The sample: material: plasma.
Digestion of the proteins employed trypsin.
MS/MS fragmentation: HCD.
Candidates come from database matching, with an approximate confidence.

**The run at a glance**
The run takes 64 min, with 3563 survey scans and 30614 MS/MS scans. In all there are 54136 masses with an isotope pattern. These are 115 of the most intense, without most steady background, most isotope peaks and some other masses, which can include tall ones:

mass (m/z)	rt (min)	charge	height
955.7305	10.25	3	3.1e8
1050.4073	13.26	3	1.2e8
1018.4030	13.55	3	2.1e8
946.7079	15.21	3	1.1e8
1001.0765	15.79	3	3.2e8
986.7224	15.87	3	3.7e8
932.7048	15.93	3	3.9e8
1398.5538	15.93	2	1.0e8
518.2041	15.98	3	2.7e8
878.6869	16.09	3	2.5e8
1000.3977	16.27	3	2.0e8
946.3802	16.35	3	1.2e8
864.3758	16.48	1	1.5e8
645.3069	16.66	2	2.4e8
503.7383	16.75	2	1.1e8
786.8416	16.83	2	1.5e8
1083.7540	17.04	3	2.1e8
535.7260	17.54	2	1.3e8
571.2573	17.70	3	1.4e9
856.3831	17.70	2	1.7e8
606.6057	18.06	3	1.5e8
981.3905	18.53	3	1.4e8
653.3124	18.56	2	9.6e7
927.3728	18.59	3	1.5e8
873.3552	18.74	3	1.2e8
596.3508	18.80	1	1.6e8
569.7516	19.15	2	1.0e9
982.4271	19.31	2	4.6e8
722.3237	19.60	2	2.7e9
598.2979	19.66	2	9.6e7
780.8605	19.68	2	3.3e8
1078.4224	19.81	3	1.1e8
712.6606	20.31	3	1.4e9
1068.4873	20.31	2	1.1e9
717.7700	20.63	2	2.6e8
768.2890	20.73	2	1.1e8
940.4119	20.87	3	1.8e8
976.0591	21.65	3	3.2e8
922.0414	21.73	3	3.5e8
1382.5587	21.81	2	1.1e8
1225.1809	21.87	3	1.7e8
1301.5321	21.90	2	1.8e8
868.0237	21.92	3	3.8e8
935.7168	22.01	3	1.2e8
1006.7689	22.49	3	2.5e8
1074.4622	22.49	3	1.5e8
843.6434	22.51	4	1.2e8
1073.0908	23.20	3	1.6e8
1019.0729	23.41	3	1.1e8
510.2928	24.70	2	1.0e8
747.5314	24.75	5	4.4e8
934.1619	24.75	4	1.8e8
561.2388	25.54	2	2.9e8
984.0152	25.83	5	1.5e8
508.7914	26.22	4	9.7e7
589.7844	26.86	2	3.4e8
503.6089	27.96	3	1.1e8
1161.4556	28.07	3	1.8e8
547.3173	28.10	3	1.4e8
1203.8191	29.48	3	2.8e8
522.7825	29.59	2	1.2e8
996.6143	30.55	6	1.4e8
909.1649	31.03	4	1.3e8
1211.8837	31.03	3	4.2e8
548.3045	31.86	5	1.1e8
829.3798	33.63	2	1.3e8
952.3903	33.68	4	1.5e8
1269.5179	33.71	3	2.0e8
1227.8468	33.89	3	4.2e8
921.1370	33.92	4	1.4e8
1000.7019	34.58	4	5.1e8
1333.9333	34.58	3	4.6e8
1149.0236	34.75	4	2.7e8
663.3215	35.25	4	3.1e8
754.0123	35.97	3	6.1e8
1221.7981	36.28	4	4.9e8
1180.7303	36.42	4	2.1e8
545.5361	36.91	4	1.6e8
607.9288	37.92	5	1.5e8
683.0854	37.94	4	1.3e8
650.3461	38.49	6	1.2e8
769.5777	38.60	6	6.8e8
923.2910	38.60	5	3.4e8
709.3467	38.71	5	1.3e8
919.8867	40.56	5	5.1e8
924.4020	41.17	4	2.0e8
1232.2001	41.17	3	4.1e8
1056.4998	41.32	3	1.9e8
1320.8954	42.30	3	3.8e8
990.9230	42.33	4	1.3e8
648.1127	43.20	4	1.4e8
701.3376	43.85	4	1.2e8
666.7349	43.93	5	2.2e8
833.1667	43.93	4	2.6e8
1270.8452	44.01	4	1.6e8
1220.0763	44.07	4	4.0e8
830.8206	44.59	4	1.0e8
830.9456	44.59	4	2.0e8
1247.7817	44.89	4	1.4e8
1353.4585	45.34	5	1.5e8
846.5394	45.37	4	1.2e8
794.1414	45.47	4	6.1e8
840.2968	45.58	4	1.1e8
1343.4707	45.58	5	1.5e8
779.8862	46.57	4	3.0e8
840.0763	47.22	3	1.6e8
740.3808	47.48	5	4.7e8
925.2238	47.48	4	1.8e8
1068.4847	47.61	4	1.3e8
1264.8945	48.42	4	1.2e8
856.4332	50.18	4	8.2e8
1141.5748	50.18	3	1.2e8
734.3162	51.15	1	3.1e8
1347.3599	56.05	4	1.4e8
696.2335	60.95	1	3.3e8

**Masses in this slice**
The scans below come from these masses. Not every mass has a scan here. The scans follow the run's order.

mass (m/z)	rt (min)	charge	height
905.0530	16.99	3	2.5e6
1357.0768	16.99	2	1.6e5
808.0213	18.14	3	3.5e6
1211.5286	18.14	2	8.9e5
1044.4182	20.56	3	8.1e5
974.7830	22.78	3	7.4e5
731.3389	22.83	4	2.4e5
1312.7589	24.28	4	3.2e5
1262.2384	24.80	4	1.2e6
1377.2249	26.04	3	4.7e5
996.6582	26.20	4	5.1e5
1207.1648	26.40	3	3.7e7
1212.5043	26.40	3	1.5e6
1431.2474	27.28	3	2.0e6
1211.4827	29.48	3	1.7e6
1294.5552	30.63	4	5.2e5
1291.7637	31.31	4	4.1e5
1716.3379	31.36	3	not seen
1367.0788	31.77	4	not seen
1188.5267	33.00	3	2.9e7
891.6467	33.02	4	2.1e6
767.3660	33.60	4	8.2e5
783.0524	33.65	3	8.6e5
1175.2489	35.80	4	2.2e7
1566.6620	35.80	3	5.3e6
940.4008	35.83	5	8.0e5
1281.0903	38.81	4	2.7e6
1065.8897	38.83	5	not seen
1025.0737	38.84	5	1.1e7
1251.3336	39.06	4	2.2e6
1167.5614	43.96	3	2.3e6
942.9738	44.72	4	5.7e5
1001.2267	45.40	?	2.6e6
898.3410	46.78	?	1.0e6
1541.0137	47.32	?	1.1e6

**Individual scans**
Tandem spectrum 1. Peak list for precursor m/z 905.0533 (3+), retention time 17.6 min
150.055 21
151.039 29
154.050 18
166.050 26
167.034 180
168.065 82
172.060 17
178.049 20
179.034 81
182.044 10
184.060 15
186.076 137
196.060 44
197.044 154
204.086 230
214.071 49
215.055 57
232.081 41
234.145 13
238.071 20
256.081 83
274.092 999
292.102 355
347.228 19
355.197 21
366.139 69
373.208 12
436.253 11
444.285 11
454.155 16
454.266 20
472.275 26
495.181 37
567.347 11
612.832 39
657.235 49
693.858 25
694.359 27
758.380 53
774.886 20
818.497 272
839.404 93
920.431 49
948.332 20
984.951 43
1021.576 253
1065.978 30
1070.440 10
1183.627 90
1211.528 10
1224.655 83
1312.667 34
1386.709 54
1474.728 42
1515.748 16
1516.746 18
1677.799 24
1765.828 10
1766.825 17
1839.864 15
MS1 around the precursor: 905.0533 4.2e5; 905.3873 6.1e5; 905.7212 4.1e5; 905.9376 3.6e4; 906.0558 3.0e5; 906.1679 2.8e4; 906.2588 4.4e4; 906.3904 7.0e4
Assignments:
y2 +SK	234.145
y3 +I	347.228
b4	373.208
b5 +V	472.275
b4-H2O	355.197
b5-H2O	454.266
b6-H2O	567.347
a5	444.285
ox HexNAc-2H2O	168.065
ox HexNAc-H2O	186.076
ox HexNAc	204.086
ox NeuAc-H2O	274.092
ox NeuAc	292.102
ox HexHexNAc	366.139
ox HexHexNAcNeuAc	657.235
Y0	818.497
Y1	1021.576
Proposed peptide: VATTVISK plus O-linked sugar of composition HexNAc2Hex2NeuAc4 (+1894.646 Da), site not determined 90%

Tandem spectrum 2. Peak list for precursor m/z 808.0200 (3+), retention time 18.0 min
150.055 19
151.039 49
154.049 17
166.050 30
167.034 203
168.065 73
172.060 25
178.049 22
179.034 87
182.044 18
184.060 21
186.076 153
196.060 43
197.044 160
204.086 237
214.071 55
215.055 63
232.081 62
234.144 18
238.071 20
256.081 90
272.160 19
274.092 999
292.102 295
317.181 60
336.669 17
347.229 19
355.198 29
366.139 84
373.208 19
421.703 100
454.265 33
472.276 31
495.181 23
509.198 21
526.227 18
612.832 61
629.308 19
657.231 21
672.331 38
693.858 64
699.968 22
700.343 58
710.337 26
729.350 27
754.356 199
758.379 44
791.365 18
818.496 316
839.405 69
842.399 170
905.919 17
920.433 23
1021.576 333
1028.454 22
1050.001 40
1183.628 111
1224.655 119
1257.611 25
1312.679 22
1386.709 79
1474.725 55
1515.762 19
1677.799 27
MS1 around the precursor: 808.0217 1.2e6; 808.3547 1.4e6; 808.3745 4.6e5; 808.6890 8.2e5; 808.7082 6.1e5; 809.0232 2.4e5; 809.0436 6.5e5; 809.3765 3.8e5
Assignments:
y2 +SK	234.144
y3 +I	347.229
b3 +VAT	272.160
b4 +T	373.208
b5 +V	472.276
b4-H2O	355.198
b5-H2O	454.265
ox HexNAc-2H2O	168.065
ox HexNAc-H2O	186.076
ox HexNAc	204.086
ox NeuAc-H2O	274.092
ox NeuAc	292.102
ox HexHexNAc	366.139
ox HexHexNAcNeuAc	657.231
Y0	818.496
Y1	1021.576
Proposed peptide: VATTVISK with O-linked sugar of composition HexNAc2Hex2NeuAc3 (+1603.551 Da) (unlocalised) 90%

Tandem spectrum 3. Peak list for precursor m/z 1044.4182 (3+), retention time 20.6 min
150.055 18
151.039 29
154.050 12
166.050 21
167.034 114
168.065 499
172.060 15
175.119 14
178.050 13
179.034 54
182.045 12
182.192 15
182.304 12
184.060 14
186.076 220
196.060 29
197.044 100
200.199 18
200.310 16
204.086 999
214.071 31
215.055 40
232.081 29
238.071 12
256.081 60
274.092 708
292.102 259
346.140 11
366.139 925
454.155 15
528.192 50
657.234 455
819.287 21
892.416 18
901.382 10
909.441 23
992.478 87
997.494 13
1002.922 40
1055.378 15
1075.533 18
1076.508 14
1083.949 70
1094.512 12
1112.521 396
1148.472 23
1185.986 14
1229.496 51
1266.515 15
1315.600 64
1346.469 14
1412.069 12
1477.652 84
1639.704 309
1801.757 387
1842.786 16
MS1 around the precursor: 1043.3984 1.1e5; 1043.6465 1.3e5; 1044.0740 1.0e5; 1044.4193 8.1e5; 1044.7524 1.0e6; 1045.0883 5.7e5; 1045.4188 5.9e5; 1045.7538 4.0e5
Assignments: nothing assigned
Proposed peptide: unidentified

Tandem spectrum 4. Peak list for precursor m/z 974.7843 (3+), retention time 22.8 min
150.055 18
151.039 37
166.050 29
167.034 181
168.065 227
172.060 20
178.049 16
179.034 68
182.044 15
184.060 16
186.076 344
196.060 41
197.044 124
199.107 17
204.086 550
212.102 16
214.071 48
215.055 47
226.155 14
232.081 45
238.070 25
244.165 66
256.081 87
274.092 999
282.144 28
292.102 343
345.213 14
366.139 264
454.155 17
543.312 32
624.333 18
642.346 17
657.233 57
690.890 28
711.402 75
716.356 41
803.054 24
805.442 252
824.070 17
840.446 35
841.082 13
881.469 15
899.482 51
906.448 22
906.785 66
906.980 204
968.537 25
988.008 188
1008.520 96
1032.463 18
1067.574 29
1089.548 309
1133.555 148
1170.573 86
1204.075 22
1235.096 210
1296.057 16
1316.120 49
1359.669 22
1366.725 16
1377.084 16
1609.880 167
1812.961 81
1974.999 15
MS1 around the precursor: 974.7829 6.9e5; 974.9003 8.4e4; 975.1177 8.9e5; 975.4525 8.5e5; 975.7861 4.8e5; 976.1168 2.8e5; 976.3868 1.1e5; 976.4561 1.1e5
Assignments:
y2 +PK	244.165
y3 +T	345.213
y5 +PT	543.312
y7 +PA	711.402
y8 +E	840.446
y9 +K	968.537
y13++	690.890
b7	642.346
b9 +KE	899.482
b11 +PA	1067.574
b14 +PTT	1366.725
y2-H2O	226.155
b3-H2O	212.102
b7-H2O	624.333
b9-H2O	881.469
ox HexNAc-2H2O	168.065
ox HexNAc-H2O	186.076
ox HexNAc	204.086
ox NeuAc-H2O	274.092
ox NeuAc	292.102
ox HexHexNAc	366.139
ox HexHexNAcNeuAc	657.233
Y0++	805.442
Y1++	906.980
Y0	1609.880
Y1	1812.961
internal PT	199.107
Proposed peptide: GTAPTTLKEPAPTTPK with O-linked sugar of composition HexNAc2Hex2NeuAc2 (+1312.455 Da); the site is not settled 90%

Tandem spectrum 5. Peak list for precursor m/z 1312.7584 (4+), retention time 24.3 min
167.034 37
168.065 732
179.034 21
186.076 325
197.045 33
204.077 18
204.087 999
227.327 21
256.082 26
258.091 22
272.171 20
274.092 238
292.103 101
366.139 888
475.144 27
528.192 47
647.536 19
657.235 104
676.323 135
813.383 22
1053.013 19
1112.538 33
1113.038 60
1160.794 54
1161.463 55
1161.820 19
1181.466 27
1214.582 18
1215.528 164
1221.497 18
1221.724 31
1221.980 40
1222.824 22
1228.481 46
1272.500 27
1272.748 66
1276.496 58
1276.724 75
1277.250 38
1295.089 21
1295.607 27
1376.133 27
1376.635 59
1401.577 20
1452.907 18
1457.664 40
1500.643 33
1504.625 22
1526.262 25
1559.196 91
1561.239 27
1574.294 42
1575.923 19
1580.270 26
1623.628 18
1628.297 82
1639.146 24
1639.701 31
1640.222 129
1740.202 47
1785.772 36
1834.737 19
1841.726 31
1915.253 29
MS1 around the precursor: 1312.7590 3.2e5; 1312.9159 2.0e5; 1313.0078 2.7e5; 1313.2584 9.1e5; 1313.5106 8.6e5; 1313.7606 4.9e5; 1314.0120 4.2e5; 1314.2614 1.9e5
Assignments:
y2 +PR	272.171
y5 +PC(cam)F	676.323
y6 +H	813.383
y11	1401.577
y12 +V	1500.643
b4	475.144
ox HexNAc-2H2O	168.065
ox HexNAc-H2O	186.076
ox HexNAc	204.087
ox HexHexNAc	366.139
ox Hex2HexNAc	528.192
Y1++	1740.202
Y2++	1841.726
internal PC(cam)	258.091
Proposed peptide: C(cam)GPC(cam)PAGFTGNGSHC(cam)TDVNEC(cam)NAHPC(cam)FPR with an N-glycan of about 1972 Da, composition not settled 90%

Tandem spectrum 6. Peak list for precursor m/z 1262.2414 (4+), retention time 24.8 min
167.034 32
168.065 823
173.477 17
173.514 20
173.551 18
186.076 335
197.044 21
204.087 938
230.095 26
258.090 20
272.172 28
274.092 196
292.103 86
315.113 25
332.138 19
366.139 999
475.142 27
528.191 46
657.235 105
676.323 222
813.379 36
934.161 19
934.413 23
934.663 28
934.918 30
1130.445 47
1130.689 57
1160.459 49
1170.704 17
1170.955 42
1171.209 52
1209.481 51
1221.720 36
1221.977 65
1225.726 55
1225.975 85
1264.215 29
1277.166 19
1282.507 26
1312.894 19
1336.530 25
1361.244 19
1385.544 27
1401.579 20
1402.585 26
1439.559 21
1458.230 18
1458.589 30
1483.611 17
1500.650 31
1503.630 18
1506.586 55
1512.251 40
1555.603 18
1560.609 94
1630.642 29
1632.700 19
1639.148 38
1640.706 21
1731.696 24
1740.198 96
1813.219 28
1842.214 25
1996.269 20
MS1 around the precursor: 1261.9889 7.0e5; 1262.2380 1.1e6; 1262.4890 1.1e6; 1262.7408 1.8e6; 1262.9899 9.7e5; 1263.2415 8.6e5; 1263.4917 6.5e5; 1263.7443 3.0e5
Assignments:
y2 +PR	272.172
y5 +PC(cam)F	676.323
y6 +H	813.379
y11	1401.579
y12 +V	1500.650
b3 +C(cam)GP	315.113
b4 +C(cam)	475.142
y12-NH3	1483.611
ox HexNAc-2H2O	168.065
ox HexNAc-H2O	186.076
ox HexNAc	204.087
ox HexHexNAc	366.139
ox Hex2HexNAc	528.191
Y1+++	1160.459
Y1++	1740.198
Y1+Fuc++	1813.219
internal PC(cam)-CO	230.095
internal PC(cam)	258.090
y11 13C	1402.585
Proposed peptide: C(cam)GPC(cam)PAGFTGNGSHC(cam)TDVNEC(cam)NAHPC(cam)FPR with an N-glycan of about 1769 Da, composition not settled, taking the precursor as the M+1 isotope peak 90%

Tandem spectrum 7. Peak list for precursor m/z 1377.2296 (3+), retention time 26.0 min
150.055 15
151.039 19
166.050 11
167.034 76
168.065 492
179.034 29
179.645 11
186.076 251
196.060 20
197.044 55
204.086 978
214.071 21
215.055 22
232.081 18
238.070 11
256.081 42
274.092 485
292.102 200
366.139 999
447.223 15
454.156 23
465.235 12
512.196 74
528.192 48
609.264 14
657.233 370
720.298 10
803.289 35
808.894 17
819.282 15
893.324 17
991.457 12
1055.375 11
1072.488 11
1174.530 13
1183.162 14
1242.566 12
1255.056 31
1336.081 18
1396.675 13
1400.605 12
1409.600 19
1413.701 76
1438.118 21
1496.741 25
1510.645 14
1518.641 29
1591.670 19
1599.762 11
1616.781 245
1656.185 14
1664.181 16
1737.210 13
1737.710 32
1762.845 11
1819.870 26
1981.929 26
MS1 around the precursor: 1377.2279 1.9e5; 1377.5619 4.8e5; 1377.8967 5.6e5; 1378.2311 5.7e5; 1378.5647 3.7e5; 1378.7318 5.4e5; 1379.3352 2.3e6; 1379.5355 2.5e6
Assignments: nothing assigned
Proposed peptide: no peptide assigned

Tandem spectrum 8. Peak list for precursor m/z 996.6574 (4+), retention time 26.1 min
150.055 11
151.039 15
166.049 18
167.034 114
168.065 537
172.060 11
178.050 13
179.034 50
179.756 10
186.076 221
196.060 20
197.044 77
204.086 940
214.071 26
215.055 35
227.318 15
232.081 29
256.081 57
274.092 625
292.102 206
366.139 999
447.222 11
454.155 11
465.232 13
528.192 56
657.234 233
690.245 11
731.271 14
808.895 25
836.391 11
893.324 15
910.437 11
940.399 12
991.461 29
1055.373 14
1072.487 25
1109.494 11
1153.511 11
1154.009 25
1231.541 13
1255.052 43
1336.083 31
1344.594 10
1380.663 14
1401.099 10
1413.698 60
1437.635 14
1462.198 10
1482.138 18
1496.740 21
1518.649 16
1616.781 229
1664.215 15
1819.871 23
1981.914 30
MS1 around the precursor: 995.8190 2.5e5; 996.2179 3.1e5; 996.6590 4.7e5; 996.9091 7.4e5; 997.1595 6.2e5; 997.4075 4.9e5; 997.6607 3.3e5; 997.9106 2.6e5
Assignments: nothing assigned
Proposed peptide: not identified

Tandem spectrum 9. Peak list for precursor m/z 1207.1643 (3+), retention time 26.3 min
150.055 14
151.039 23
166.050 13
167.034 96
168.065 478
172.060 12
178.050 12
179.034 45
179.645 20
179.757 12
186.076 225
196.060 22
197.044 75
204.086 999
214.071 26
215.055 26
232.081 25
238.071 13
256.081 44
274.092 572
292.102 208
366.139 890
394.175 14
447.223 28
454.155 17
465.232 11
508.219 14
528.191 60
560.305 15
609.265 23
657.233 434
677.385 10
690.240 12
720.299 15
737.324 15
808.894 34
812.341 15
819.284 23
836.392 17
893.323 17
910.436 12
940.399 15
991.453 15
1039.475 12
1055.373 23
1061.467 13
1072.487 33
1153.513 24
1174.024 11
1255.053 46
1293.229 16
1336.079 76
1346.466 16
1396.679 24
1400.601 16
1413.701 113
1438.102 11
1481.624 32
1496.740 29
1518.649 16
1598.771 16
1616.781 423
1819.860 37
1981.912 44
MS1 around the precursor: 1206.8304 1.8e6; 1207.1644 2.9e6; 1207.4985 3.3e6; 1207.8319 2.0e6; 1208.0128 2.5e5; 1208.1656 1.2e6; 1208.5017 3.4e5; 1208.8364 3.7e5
Assignments:
y3 +C(cam)SK	394.175
y4 +N	508.219
y5 +T	609.265
y6 +Q	737.324
y7 +V	836.392
b4	465.232
b6 +IV	677.385
y6-NH3	720.299
b4-H2O	447.223
b5-H2O	560.305
ox HexNAc-2H2O	168.065
ox HexNAc-H2O	186.076
ox HexNAc	204.086
ox NeuAc-H2O	274.092
ox NeuAc	292.102
ox HexHexNAc	366.139
ox Hex2HexNAc	528.191
ox HexHexNAcNeuAc	657.233
Y1++	808.894
Y2++	910.436
Y3++	991.453
Y4++	1072.487
Y5++	1153.513
Y0	1413.701
Y1	1616.781
Y2	1819.860
Y3	1981.912
Proposed peptide: ITYSIVQTN(HexNAc4Hex5NeuAc2)C(cam)SK at M+1 90%

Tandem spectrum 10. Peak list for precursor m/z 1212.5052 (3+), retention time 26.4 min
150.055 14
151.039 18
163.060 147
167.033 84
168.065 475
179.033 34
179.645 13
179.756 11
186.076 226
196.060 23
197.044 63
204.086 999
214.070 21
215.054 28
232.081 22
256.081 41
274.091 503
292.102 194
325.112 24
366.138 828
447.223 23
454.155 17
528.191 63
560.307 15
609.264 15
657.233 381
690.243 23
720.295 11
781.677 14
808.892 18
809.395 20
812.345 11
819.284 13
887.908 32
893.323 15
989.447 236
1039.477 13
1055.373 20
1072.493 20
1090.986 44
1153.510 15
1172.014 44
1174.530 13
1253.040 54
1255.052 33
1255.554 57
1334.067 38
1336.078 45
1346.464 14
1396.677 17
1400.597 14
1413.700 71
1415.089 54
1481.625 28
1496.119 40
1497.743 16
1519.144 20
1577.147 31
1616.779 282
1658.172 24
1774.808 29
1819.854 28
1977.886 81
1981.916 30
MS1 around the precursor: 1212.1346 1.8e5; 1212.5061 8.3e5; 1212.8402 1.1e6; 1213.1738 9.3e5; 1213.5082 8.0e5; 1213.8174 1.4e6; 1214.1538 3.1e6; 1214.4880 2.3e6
Assignments: nothing assigned
Proposed peptide: unidentified

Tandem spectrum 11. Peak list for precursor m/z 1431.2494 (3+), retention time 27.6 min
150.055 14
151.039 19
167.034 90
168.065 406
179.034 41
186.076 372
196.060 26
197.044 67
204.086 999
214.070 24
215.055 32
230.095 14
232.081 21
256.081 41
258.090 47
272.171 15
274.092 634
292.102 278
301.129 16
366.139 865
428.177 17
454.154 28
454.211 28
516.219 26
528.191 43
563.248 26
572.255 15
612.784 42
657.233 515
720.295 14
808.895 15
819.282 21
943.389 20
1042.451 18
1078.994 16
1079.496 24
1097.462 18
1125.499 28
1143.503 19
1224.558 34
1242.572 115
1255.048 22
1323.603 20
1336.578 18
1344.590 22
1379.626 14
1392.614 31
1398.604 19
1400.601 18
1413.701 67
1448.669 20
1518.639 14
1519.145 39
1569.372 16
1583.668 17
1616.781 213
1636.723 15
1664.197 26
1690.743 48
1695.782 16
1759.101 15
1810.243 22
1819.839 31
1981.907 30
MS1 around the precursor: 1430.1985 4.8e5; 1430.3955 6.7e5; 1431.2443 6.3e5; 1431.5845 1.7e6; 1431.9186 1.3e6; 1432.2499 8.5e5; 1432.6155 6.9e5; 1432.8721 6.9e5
Assignments: nothing assigned
Proposed peptide: no reliable match

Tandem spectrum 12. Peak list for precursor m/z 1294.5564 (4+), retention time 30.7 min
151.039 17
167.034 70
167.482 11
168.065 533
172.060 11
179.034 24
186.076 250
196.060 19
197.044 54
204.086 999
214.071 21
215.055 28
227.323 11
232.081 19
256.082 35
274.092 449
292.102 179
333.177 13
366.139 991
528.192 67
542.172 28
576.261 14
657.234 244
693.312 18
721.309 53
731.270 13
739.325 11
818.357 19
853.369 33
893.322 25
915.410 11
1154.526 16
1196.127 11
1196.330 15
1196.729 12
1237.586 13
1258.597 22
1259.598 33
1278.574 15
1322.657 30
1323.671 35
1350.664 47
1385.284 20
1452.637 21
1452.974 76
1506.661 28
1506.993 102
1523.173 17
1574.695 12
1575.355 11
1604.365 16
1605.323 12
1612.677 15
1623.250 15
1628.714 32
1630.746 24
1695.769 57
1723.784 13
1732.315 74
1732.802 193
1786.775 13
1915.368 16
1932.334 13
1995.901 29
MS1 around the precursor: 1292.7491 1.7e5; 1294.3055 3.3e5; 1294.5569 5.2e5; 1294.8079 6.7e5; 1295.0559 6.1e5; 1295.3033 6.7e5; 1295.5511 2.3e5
Assignments:
y3 +GEK	333.177
y5 +QD	576.261
y6 +Y	739.325
y7 +N	853.369
y10 +TTV	1154.526
y14	1628.714
b5	721.309
b6 +P	818.357
b7 +P	915.410
b10 +PPQ	1237.586
b11 +I	1350.664
a5	693.312
ox HexNAc-2H2O	168.065
ox HexNAc-H2O	186.076
ox HexNAc	204.086
ox NeuAc-H2O	274.092
ox NeuAc	292.102
ox HexHexNAc	366.139
ox Hex2HexNAc	528.192
ox HexHexNAcNeuAc	657.234
Y0++	1630.746
Y1++	1732.315
Y4++	1995.901
Proposed peptide: REQFC(cam)PPPPQIPNAQN(HexNAc4Hex5NeuAc1)MTTTVNYQDGEK at M+1 90%

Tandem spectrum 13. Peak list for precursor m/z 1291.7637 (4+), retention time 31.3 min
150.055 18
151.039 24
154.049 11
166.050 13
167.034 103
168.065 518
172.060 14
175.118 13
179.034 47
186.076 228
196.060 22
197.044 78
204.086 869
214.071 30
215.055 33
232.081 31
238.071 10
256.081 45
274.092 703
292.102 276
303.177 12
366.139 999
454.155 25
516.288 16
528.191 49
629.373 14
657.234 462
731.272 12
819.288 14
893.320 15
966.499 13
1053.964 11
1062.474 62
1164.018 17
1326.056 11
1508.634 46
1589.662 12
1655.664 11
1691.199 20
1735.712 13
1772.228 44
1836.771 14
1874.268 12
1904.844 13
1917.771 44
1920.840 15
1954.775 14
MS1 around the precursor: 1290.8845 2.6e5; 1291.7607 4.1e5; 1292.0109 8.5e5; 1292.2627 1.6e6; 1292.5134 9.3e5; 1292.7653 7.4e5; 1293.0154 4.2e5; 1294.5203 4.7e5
Assignments:
y1 +R	175.118
y2 +Q	303.177
y4 +NV	516.288
y5 +L	629.373
y8 +SSY	966.499
ox HexNAc-2H2O	168.065
ox HexNAc-H2O	186.076
ox HexNAc	204.086
ox NeuAc-H2O	274.092
ox NeuAc	292.102
ox HexHexNAc	366.139
ox Hex2HexNAc	528.191
ox HexHexNAcNeuAc	657.234
Y1++	1062.474
Y2++	1164.018
Y4++	1326.056
Proposed peptide: QNQC(cam)FYNSSYLNVQR with an N-glycan of about 3243 Da, composition not settled 90%

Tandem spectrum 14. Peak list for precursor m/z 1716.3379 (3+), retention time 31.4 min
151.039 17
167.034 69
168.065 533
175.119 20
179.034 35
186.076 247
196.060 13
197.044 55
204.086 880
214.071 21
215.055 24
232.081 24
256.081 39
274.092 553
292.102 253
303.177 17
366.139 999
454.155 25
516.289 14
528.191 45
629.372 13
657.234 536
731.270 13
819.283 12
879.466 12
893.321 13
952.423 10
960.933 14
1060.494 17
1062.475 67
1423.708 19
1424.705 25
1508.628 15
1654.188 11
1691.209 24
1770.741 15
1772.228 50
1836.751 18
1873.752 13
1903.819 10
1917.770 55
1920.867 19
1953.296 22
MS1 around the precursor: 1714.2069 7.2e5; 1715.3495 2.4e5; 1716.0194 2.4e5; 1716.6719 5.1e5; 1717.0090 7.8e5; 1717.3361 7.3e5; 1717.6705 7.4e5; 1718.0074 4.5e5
Assignments:
y1 +R	175.119
y2 +Q	303.177
y4 +NV	516.289
y5 +L	629.372
y7 +SY	879.466
ox HexNAc-2H2O	168.065
ox HexNAc-H2O	186.076
ox HexNAc	204.086
ox NeuAc-H2O	274.092
ox NeuAc	292.102
ox HexHexNAc	366.139
ox Hex2HexNAc	528.191
ox HexHexNAcNeuAc	657.234
Y0++	960.933
Y1++	1062.475
Y0	1920.867
Proposed peptide: QNQC(cam)FYNSSYLNVQR plus an N-glycan of composition HexNAc6Hex7NeuAc3 (+3226.132 Da), site not determined 90%

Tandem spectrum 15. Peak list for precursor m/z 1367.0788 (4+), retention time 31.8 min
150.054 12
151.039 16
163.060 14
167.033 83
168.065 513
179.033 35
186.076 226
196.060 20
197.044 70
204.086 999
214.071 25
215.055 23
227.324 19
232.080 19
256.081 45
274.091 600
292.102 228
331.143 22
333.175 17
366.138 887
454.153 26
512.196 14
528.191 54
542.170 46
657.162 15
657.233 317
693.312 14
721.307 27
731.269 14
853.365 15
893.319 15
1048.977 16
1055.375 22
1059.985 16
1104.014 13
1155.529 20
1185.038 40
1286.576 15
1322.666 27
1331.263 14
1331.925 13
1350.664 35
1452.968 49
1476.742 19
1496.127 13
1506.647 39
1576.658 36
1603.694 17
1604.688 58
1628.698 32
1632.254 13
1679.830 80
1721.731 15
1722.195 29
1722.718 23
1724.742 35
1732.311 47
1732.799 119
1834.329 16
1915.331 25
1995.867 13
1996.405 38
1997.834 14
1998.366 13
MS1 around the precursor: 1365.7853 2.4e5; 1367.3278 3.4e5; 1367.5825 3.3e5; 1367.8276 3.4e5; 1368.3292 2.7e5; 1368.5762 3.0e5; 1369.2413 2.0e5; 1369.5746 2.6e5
Assignments: nothing assigned
Proposed peptide: no confident match

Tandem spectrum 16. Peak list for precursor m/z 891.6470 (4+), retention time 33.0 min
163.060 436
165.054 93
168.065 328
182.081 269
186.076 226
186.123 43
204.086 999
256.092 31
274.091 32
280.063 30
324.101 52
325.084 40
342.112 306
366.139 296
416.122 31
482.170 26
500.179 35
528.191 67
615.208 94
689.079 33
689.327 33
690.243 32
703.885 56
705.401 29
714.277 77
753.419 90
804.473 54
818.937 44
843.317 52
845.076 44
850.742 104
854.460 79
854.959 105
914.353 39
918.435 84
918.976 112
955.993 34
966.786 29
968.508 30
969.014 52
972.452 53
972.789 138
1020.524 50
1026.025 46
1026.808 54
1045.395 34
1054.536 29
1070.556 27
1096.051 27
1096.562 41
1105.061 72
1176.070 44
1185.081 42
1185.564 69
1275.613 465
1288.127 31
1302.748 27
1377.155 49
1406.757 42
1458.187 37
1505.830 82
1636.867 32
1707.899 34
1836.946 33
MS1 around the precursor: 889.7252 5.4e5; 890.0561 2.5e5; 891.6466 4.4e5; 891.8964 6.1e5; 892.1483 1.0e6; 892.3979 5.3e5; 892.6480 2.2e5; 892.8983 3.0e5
Assignments:
y1 +Y	182.081
y2 +C(cam)	342.112
y4 +GT	500.179
y5 +D	615.208
y6 +V	714.277
y7 +E	843.317
y8 +A	914.353
y9 +M	1045.395
b7	705.401
b8 +V	804.473
b13	1302.748
y2-H2O	324.101
y4-H2O	482.170
ox HexNAc-2H2O	168.065
ox HexNAc-H2O	186.076
ox HexNAc	204.086
ox HexHexNAc	366.139
ox Hex2HexNAc	528.191
Y2++++	689.079
Y1+++	850.742
Y2+++	918.435
Y3+++	972.452
Y1++	1275.613
Y2++	1377.155
Y3++	1458.187
internal GK	186.123
Y2++++ 13C	689.327
Y3+++ 13C	972.789
Proposed peptide: LAGKPTHVN(HexNAc2Hex5)VSVVMAEVDGTC(cam)Y 90%

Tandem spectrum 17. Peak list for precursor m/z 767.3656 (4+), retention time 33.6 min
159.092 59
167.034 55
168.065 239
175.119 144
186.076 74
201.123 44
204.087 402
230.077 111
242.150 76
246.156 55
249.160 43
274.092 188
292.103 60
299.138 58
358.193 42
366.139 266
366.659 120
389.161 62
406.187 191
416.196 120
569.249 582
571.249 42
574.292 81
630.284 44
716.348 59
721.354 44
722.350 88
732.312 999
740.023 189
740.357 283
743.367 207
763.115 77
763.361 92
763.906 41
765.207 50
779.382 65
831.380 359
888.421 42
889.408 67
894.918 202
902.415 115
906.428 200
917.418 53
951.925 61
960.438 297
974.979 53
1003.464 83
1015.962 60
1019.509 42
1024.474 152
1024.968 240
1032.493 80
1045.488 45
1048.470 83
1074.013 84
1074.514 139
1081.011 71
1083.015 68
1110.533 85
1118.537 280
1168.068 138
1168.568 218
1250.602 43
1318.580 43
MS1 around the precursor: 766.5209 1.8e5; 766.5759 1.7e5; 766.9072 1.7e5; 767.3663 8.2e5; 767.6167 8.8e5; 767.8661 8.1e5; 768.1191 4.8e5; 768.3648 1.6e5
Assignments:
y1 +R	175.119
y2 +A	246.156
y3 +C(cam)	406.187
y4 +Y	569.249
y5 +Y	732.312
y5++	366.659
y6 +V	831.380
y6++	416.196
y7 +A	902.415
y8 +T	1003.464
y11 +AED	1318.580
y15++	894.918
y16++ +M	960.438
y17++ +Q	1024.474
y18++ +L	1081.011
b2 +DN	230.077
b6	630.284
b7 +L	743.367
b8 +Y	906.428
b9 +L	1019.509
b10++ +Q	574.292
b17++	974.979
b18++ +D	1032.493
b19++ +T	1083.015
b19+++	722.350
b20++ +A	1118.537
b21++ +V	1168.068
y3-NH3	389.161
y16-NH3++	951.925
y17-NH3++	1015.962
b8-H2O	888.421
b8-NH3	889.408
b19-H2O++	1074.013
b19-NH3++	1074.514
parent-NH3++++	763.115
internal SL	201.123
internal LQ	242.150
parent-NH3++++ 13C	763.361
y17++ 13C	1024.968
b21++ 13C	1168.568
Proposed peptide: DNAKNSLYLQMNSLRAEDTAVYYC(cam)AR 99%

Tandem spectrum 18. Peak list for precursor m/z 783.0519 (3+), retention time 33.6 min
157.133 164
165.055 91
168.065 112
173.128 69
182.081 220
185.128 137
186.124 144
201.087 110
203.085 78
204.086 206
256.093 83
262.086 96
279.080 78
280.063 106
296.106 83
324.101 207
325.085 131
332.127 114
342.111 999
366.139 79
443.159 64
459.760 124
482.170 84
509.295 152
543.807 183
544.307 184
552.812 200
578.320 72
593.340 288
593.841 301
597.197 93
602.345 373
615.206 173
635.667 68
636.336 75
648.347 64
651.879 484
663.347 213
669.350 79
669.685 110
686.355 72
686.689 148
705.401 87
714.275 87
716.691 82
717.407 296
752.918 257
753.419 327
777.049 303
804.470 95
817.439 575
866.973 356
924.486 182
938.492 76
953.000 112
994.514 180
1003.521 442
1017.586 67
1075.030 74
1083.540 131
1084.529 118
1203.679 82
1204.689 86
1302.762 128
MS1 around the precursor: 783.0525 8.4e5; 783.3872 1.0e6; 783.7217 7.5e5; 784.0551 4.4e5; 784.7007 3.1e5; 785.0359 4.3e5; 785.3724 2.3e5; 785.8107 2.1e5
Assignments:
y1 +Y	182.081
y2 +C(cam)	342.111
y3 +T	443.159
y5 +DG	615.206
y6 +V	714.275
b2 +LA	185.128
b7	705.401
b8 +V	804.470
b9++ +N	459.760
b10 +V	1017.586
b10++	509.295
b11++ +S	552.812
b12 +V	1203.679
b12++	602.345
b13 +V	1302.762
b13++	651.879
b15++ +MA	752.918
b16++ +E	817.439
b17++ +V	866.973
b18++ +D	924.486
b19++ +G	953.000
b20++ +T	1003.521
b21++ +C(cam)	1083.540
y2-H2O	324.101
y4-H2O	482.170
y5-H2O	597.197
b11-H2O++	543.807
b12-H2O++	593.340
b20-H2O++	994.514
b21-NH3++	1075.030
a2	157.133
parent-H2O+++	777.049
internal GK	186.124
internal AE	201.087
internal MA	203.085
internal TC(cam)	262.086
internal MAE	332.127
internal PTHVNV	648.347
b11-H2O++ 13C	544.307
b12-H2O++ 13C	593.841
b15++ 13C	753.419
b12 13C	1204.689
Proposed peptide: LAGKPTHVNVSVVMAEVDGTC(cam)Y 99%

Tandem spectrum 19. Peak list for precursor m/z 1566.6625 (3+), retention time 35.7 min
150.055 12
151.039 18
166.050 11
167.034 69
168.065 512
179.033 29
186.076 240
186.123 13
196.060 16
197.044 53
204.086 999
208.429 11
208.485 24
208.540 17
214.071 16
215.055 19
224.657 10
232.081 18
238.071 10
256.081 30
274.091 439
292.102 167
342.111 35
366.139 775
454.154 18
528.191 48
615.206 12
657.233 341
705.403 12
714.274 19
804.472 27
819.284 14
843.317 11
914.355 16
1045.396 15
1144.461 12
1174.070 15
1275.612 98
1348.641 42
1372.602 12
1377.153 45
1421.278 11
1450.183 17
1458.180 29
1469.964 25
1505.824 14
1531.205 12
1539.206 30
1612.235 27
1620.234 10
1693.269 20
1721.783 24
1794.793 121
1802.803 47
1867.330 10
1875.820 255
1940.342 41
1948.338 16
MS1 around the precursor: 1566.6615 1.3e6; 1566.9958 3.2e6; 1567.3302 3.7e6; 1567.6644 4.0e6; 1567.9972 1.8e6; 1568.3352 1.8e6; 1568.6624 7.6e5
Assignments:
y2 +C(cam)Y	342.111
y5 +DGT	615.206
y6 +V	714.274
y7 +E	843.317
y8 +A	914.355
y9 +M	1045.396
y10 +V	1144.461
b7	705.403
b8 +V	804.472
ox HexNAc-2H2O	168.065
ox HexNAc-H2O	186.076
ox HexNAc	204.086
ox NeuAc-H2O	274.091
ox NeuAc	292.102
ox HexHexNAc	366.139
ox Hex2HexNAc	528.191
ox HexHexNAcNeuAc	657.233
Y0++	1174.070
Y1++	1275.612
Y1+Fuc++	1348.641
Y2++	1377.153
Y2+Fuc++	1450.183
Y3++	1458.180
Y4++	1539.206
Y5++	1620.234
internal GK	186.123
Proposed peptide: LAGKPTHVN(HexNAc4Hex5Fuc1NeuAc2)VSVVMAEVDGTC(cam)Y 90%

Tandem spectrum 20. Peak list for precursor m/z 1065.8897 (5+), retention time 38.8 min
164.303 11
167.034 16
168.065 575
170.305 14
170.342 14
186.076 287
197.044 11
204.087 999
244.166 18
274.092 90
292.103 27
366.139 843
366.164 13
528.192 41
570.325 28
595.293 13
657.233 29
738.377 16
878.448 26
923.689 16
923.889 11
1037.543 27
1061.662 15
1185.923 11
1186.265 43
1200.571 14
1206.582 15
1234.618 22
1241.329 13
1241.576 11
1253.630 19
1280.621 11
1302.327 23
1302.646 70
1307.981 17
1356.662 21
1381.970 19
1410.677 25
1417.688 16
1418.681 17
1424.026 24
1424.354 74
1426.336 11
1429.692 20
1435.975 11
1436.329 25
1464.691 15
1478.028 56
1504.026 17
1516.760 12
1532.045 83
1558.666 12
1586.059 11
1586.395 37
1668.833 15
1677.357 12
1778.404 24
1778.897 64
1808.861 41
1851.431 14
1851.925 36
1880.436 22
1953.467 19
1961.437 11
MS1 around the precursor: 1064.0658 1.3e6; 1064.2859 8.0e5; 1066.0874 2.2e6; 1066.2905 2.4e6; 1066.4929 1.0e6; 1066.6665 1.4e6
Assignments: nothing assigned
Proposed peptide: not identified

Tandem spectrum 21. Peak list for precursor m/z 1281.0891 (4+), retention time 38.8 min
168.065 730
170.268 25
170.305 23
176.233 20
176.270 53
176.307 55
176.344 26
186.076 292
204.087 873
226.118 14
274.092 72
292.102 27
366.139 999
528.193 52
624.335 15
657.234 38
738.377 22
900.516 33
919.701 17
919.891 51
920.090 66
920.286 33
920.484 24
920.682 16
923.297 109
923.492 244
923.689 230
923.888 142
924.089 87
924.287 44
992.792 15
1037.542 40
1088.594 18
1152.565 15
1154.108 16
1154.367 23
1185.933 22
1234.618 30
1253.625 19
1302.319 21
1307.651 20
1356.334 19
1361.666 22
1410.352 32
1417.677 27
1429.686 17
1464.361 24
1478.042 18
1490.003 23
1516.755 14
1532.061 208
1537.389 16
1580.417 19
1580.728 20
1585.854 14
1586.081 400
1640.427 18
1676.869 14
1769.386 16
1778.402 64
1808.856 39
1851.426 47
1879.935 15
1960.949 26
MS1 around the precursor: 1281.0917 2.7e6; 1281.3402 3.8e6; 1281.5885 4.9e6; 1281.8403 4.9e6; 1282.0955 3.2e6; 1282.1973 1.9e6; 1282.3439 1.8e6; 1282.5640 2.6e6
Assignments:
y5	624.335
y6 +N	738.377
y8 +WL	1037.542
y9 +D	1152.565
y11 +HQ	1417.677
y12 +V	1516.755
ox HexNAc-2H2O	168.065
ox HexNAc-H2O	186.076
ox HexNAc	204.087
ox HexHexNAc	366.139
ox Hex2HexNAc	528.193
Y1+++	1185.933
Y1+Fuc+++	1234.618
Y2+++	1253.625
Y2+Fuc+++	1302.319
Y3+++	1307.651
Y4+++	1361.666
Y1++	1778.402
Y1+Fuc++	1851.426
Y2++	1879.935
Y3++	1960.949
Proposed peptide: EEQFNSTFRVVSVLTVVHQDWLNGKEYK, glycosylated (about 1769 Da of glycan, composition uncertain) 90%

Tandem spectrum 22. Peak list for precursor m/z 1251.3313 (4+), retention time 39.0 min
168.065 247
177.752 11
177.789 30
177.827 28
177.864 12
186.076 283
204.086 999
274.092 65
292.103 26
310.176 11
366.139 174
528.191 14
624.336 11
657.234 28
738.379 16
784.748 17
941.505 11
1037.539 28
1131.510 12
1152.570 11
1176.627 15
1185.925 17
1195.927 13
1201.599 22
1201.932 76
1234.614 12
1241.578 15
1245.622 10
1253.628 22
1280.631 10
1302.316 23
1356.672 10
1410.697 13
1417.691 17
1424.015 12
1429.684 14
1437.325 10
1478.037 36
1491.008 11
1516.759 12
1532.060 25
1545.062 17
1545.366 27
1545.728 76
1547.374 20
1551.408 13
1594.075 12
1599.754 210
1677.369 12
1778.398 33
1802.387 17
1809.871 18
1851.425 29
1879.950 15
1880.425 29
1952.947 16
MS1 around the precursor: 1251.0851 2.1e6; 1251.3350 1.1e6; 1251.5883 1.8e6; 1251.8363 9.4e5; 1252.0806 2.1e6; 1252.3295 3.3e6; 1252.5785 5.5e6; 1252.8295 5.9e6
Assignments:
y2 +YK	310.176
y5 +GKE	624.336
y6 +N	738.379
y8 +WL	1037.539
y9 +D	1152.570
y10 +Q	1280.631
y11 +H	1417.691
y12 +V	1516.759
b23-NH3++	1356.672
ox HexNAc-2H2O	168.065
ox HexNAc-H2O	186.076
ox HexNAc	204.086
ox HexHexNAc	366.139
ox Hex2HexNAc	528.191
Y1+++	1185.925
Y1+Fuc+++	1234.614
Y2+++	1253.628
Y2+Fuc+++	1302.316
Y1++	1778.398
Y1+Fuc++	1851.425
Y2++	1879.950
Y2+Fuc++	1952.947
Proposed peptide: EEQFNSTFRVVSVLTVVHQDWLNGKEYK with an N-glycan of about 1648 Da, composition not settled, taking the precursor as the M+2 isotope peak 90%

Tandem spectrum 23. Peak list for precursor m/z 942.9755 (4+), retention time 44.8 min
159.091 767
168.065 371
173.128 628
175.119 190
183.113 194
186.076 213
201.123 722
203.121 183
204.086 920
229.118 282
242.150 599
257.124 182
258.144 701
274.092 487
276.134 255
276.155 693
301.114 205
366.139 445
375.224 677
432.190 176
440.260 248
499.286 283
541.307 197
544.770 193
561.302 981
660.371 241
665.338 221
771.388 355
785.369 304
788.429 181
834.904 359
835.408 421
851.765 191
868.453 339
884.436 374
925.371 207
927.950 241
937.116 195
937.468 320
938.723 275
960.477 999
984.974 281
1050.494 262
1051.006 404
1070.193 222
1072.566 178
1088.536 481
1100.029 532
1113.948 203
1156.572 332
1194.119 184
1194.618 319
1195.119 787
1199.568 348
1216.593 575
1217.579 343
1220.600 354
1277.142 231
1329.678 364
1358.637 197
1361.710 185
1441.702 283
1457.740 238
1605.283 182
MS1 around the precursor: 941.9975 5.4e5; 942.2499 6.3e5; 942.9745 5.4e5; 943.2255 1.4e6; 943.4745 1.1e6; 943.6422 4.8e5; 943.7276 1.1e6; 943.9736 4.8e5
Assignments:
y2 +EK	276.155
y3 +V	375.224
y4 +W	561.302
y5 +V	660.371
y6 +Q	788.429
y8 +GD	960.477
y9 +Q	1088.536
y9++	544.770
y10 +Q	1216.593
y11 +L	1329.678
y11++	665.338
y12 +Q	1457.740
b2 +SL	201.123
b3 +G	258.144
b14++	785.369
b15++ +V	834.904
b16++ +V	884.436
b17++ +S	927.950
b19++ +GG	984.974
b20++ +M	1050.494
b21++ +V	1100.029
b22++ +L	1156.572
b23++ +Q	1220.600
b24++ +L	1277.142
y10-NH3	1199.568
b2-H2O	183.113
a2	173.128
parent-NH3++++	938.723
internal VE	229.118
internal LQ	242.150
internal QQ	257.124
internal FQ	276.134
internal QGD	301.114
imm W	159.091
b15++ 13C	835.408
Proposed peptide: SLGFC(cam)DTTNKGLFQVVSGGMVLQLQQGDQVWVEK 99%

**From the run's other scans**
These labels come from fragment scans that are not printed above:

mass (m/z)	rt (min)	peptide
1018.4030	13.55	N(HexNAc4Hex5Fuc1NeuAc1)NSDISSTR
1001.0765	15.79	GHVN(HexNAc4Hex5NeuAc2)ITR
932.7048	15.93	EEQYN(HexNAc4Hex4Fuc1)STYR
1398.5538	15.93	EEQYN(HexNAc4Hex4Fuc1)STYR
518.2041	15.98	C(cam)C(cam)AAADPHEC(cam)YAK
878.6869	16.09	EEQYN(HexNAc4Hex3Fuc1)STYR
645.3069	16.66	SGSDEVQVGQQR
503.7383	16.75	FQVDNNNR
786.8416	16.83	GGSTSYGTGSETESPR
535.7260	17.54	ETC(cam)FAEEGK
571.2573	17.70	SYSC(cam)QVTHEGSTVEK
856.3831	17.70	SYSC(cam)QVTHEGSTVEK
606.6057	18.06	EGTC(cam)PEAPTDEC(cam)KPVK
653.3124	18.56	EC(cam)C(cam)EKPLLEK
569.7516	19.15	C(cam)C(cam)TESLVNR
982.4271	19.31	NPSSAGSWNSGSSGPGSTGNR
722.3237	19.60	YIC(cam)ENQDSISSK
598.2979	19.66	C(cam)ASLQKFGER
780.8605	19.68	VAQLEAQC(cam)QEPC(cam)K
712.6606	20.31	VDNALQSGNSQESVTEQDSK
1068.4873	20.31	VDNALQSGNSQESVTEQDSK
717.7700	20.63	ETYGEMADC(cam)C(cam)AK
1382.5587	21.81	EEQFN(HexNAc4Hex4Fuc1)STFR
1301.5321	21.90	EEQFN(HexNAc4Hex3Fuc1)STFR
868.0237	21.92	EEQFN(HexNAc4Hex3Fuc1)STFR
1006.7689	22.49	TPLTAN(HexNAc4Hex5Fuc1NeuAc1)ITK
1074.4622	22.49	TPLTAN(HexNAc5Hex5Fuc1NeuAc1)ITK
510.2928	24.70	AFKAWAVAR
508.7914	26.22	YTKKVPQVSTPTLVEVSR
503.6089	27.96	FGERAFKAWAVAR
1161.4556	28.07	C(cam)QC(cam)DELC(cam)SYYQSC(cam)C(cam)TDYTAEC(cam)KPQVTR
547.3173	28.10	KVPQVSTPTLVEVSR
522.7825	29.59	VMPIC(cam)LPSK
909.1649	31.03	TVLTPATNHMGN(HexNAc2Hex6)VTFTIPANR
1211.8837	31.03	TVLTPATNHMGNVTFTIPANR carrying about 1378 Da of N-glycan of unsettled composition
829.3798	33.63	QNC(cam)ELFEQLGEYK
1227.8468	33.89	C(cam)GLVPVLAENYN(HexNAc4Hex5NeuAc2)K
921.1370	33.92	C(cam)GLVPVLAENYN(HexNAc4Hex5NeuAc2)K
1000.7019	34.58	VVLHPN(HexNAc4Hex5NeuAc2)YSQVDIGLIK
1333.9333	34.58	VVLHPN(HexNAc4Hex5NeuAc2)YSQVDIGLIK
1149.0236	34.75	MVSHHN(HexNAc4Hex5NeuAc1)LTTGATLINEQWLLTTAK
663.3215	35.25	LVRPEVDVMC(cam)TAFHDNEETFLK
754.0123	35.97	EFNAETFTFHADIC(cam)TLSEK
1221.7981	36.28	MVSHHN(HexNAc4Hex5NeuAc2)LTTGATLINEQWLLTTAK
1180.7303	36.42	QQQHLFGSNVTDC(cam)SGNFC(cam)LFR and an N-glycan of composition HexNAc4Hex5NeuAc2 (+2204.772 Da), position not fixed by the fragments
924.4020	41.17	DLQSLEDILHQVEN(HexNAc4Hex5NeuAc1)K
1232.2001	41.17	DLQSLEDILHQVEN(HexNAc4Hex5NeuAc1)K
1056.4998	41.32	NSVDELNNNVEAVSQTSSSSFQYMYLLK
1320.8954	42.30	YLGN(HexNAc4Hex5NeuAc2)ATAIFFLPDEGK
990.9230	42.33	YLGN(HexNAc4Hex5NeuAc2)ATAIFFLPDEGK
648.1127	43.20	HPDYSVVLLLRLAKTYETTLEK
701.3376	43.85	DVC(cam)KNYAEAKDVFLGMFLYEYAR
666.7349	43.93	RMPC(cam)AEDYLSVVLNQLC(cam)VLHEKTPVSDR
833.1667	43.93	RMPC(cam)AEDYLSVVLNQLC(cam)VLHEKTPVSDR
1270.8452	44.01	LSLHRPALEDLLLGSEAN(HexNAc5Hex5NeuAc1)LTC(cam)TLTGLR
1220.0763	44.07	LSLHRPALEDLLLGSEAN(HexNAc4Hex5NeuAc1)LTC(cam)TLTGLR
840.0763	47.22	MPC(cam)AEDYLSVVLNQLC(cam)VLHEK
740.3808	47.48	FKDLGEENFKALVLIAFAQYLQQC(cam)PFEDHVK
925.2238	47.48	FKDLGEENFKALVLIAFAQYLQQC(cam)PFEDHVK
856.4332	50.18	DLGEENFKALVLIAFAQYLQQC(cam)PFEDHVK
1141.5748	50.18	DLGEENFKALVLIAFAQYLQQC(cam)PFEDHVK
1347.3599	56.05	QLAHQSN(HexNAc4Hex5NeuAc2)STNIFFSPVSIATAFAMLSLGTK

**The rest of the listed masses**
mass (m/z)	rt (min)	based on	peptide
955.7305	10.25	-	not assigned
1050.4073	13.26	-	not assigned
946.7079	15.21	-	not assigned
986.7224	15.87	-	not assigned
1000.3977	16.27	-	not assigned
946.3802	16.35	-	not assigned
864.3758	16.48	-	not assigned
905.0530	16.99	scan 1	VATTVISK + O-linked sugar of composition HexNAc2Hex2NeuAc4 (+1894.646 Da) (site open)
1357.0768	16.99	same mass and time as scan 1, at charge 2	VATTVISK and O-linked sugar of composition HexNAc2Hex2NeuAc4 (+1894.646 Da), position not fixed by the fragments
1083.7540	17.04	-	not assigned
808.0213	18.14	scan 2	VATTVISK with O-linked sugar of composition HexNAc2Hex2NeuAc3 (+1603.551 Da); the site is not settled
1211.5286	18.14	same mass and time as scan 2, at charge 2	VATTVISK and O-linked sugar of composition HexNAc2Hex2NeuAc3 (+1603.551 Da), position not fixed by the fragments
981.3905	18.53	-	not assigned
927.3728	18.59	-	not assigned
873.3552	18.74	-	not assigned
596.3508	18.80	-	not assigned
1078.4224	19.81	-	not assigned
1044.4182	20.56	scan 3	not assigned
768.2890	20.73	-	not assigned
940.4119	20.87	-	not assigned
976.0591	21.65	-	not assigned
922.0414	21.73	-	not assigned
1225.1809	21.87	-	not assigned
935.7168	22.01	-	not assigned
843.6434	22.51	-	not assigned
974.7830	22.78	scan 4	GTAPTTLKEPAPTTPK and O-linked sugar of composition HexNAc2Hex2NeuAc2 (+1312.455 Da), position not fixed by the fragments
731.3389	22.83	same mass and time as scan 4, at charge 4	GTAPTTLKEPAPTTPK and O-linked sugar of composition HexNAc2Hex2NeuAc2 (+1312.455 Da), position not fixed by the fragments
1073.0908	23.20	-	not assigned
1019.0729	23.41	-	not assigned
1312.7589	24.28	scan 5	C(cam)GPC(cam)PAGFTGNGSHC(cam)TDVNEC(cam)NAHPC(cam)FPR plus an N-glycan near 1972 Da; its composition is open
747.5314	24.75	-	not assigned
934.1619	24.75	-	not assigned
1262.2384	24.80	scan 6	C(cam)GPC(cam)PAGFTGNGSHC(cam)TDVNEC(cam)NAHPC(cam)FPR plus an N-glycan near 1769 Da; its composition is open, taking the precursor as the M+1 isotope peak
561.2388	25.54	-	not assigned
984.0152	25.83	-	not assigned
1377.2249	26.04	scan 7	not assigned
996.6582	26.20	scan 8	not assigned
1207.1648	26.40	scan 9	ITYSIVQTN(HexNAc4Hex5NeuAc2)C(cam)SK at M+1
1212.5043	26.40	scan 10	not assigned
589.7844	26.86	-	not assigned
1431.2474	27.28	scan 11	not assigned
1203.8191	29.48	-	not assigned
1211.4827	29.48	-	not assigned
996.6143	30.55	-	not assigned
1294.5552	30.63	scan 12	REQFC(cam)PPPPQIPNAQN(HexNAc4Hex5NeuAc1)MTTTVNYQDGEK at M+1
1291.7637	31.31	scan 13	QNQC(cam)FYNSSYLNVQR plus an N-glycan near 3243 Da; its composition is open
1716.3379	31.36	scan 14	QNQC(cam)FYNSSYLNVQR, carrying an N-glycan of composition HexNAc6Hex7NeuAc3 (+3226.132 Da) at an undetermined site
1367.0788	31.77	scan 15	not assigned
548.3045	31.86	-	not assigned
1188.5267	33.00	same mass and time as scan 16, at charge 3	LAGKPTHVN(HexNAc2Hex5)VSVVMAEVDGTC(cam)Y
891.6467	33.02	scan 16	LAGKPTHVN(HexNAc2Hex5)VSVVMAEVDGTC(cam)Y
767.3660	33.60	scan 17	DNAKNSLYLQMNSLRAEDTAVYYC(cam)AR
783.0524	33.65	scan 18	LAGKPTHVNVSVVMAEVDGTC(cam)Y
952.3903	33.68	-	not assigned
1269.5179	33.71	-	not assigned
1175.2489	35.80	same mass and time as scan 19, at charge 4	LAGKPTHVN(HexNAc4Hex5Fuc1NeuAc2)VSVVMAEVDGTC(cam)Y
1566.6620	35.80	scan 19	LAGKPTHVN(HexNAc4Hex5Fuc1NeuAc2)VSVVMAEVDGTC(cam)Y
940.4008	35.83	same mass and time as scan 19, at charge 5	LAGKPTHVN(HexNAc4Hex5Fuc1NeuAc2)VSVVMAEVDGTC(cam)Y
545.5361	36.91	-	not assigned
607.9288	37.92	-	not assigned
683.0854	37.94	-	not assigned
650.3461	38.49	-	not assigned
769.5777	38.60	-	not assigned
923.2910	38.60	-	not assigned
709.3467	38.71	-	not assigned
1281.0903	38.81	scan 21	EEQFNSTFRVVSVLTVVHQDWLNGKEYK, glycosylated (about 1769 Da of glycan, composition uncertain)
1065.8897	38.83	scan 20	not assigned
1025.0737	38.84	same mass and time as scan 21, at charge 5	EEQFNSTFRVVSVLTVVHQDWLNGKEYK carrying about 1769 Da of N-glycan of unsettled composition
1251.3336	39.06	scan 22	EEQFNSTFRVVSVLTVVHQDWLNGKEYK, glycosylated (about 1648 Da of glycan, composition uncertain), taking the precursor as the M+2 isotope peak
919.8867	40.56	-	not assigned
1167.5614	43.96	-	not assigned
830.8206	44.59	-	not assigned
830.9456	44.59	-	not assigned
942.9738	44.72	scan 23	SLGFC(cam)DTTNKGLFQVVSGGMVLQLQQGDQVWVEK
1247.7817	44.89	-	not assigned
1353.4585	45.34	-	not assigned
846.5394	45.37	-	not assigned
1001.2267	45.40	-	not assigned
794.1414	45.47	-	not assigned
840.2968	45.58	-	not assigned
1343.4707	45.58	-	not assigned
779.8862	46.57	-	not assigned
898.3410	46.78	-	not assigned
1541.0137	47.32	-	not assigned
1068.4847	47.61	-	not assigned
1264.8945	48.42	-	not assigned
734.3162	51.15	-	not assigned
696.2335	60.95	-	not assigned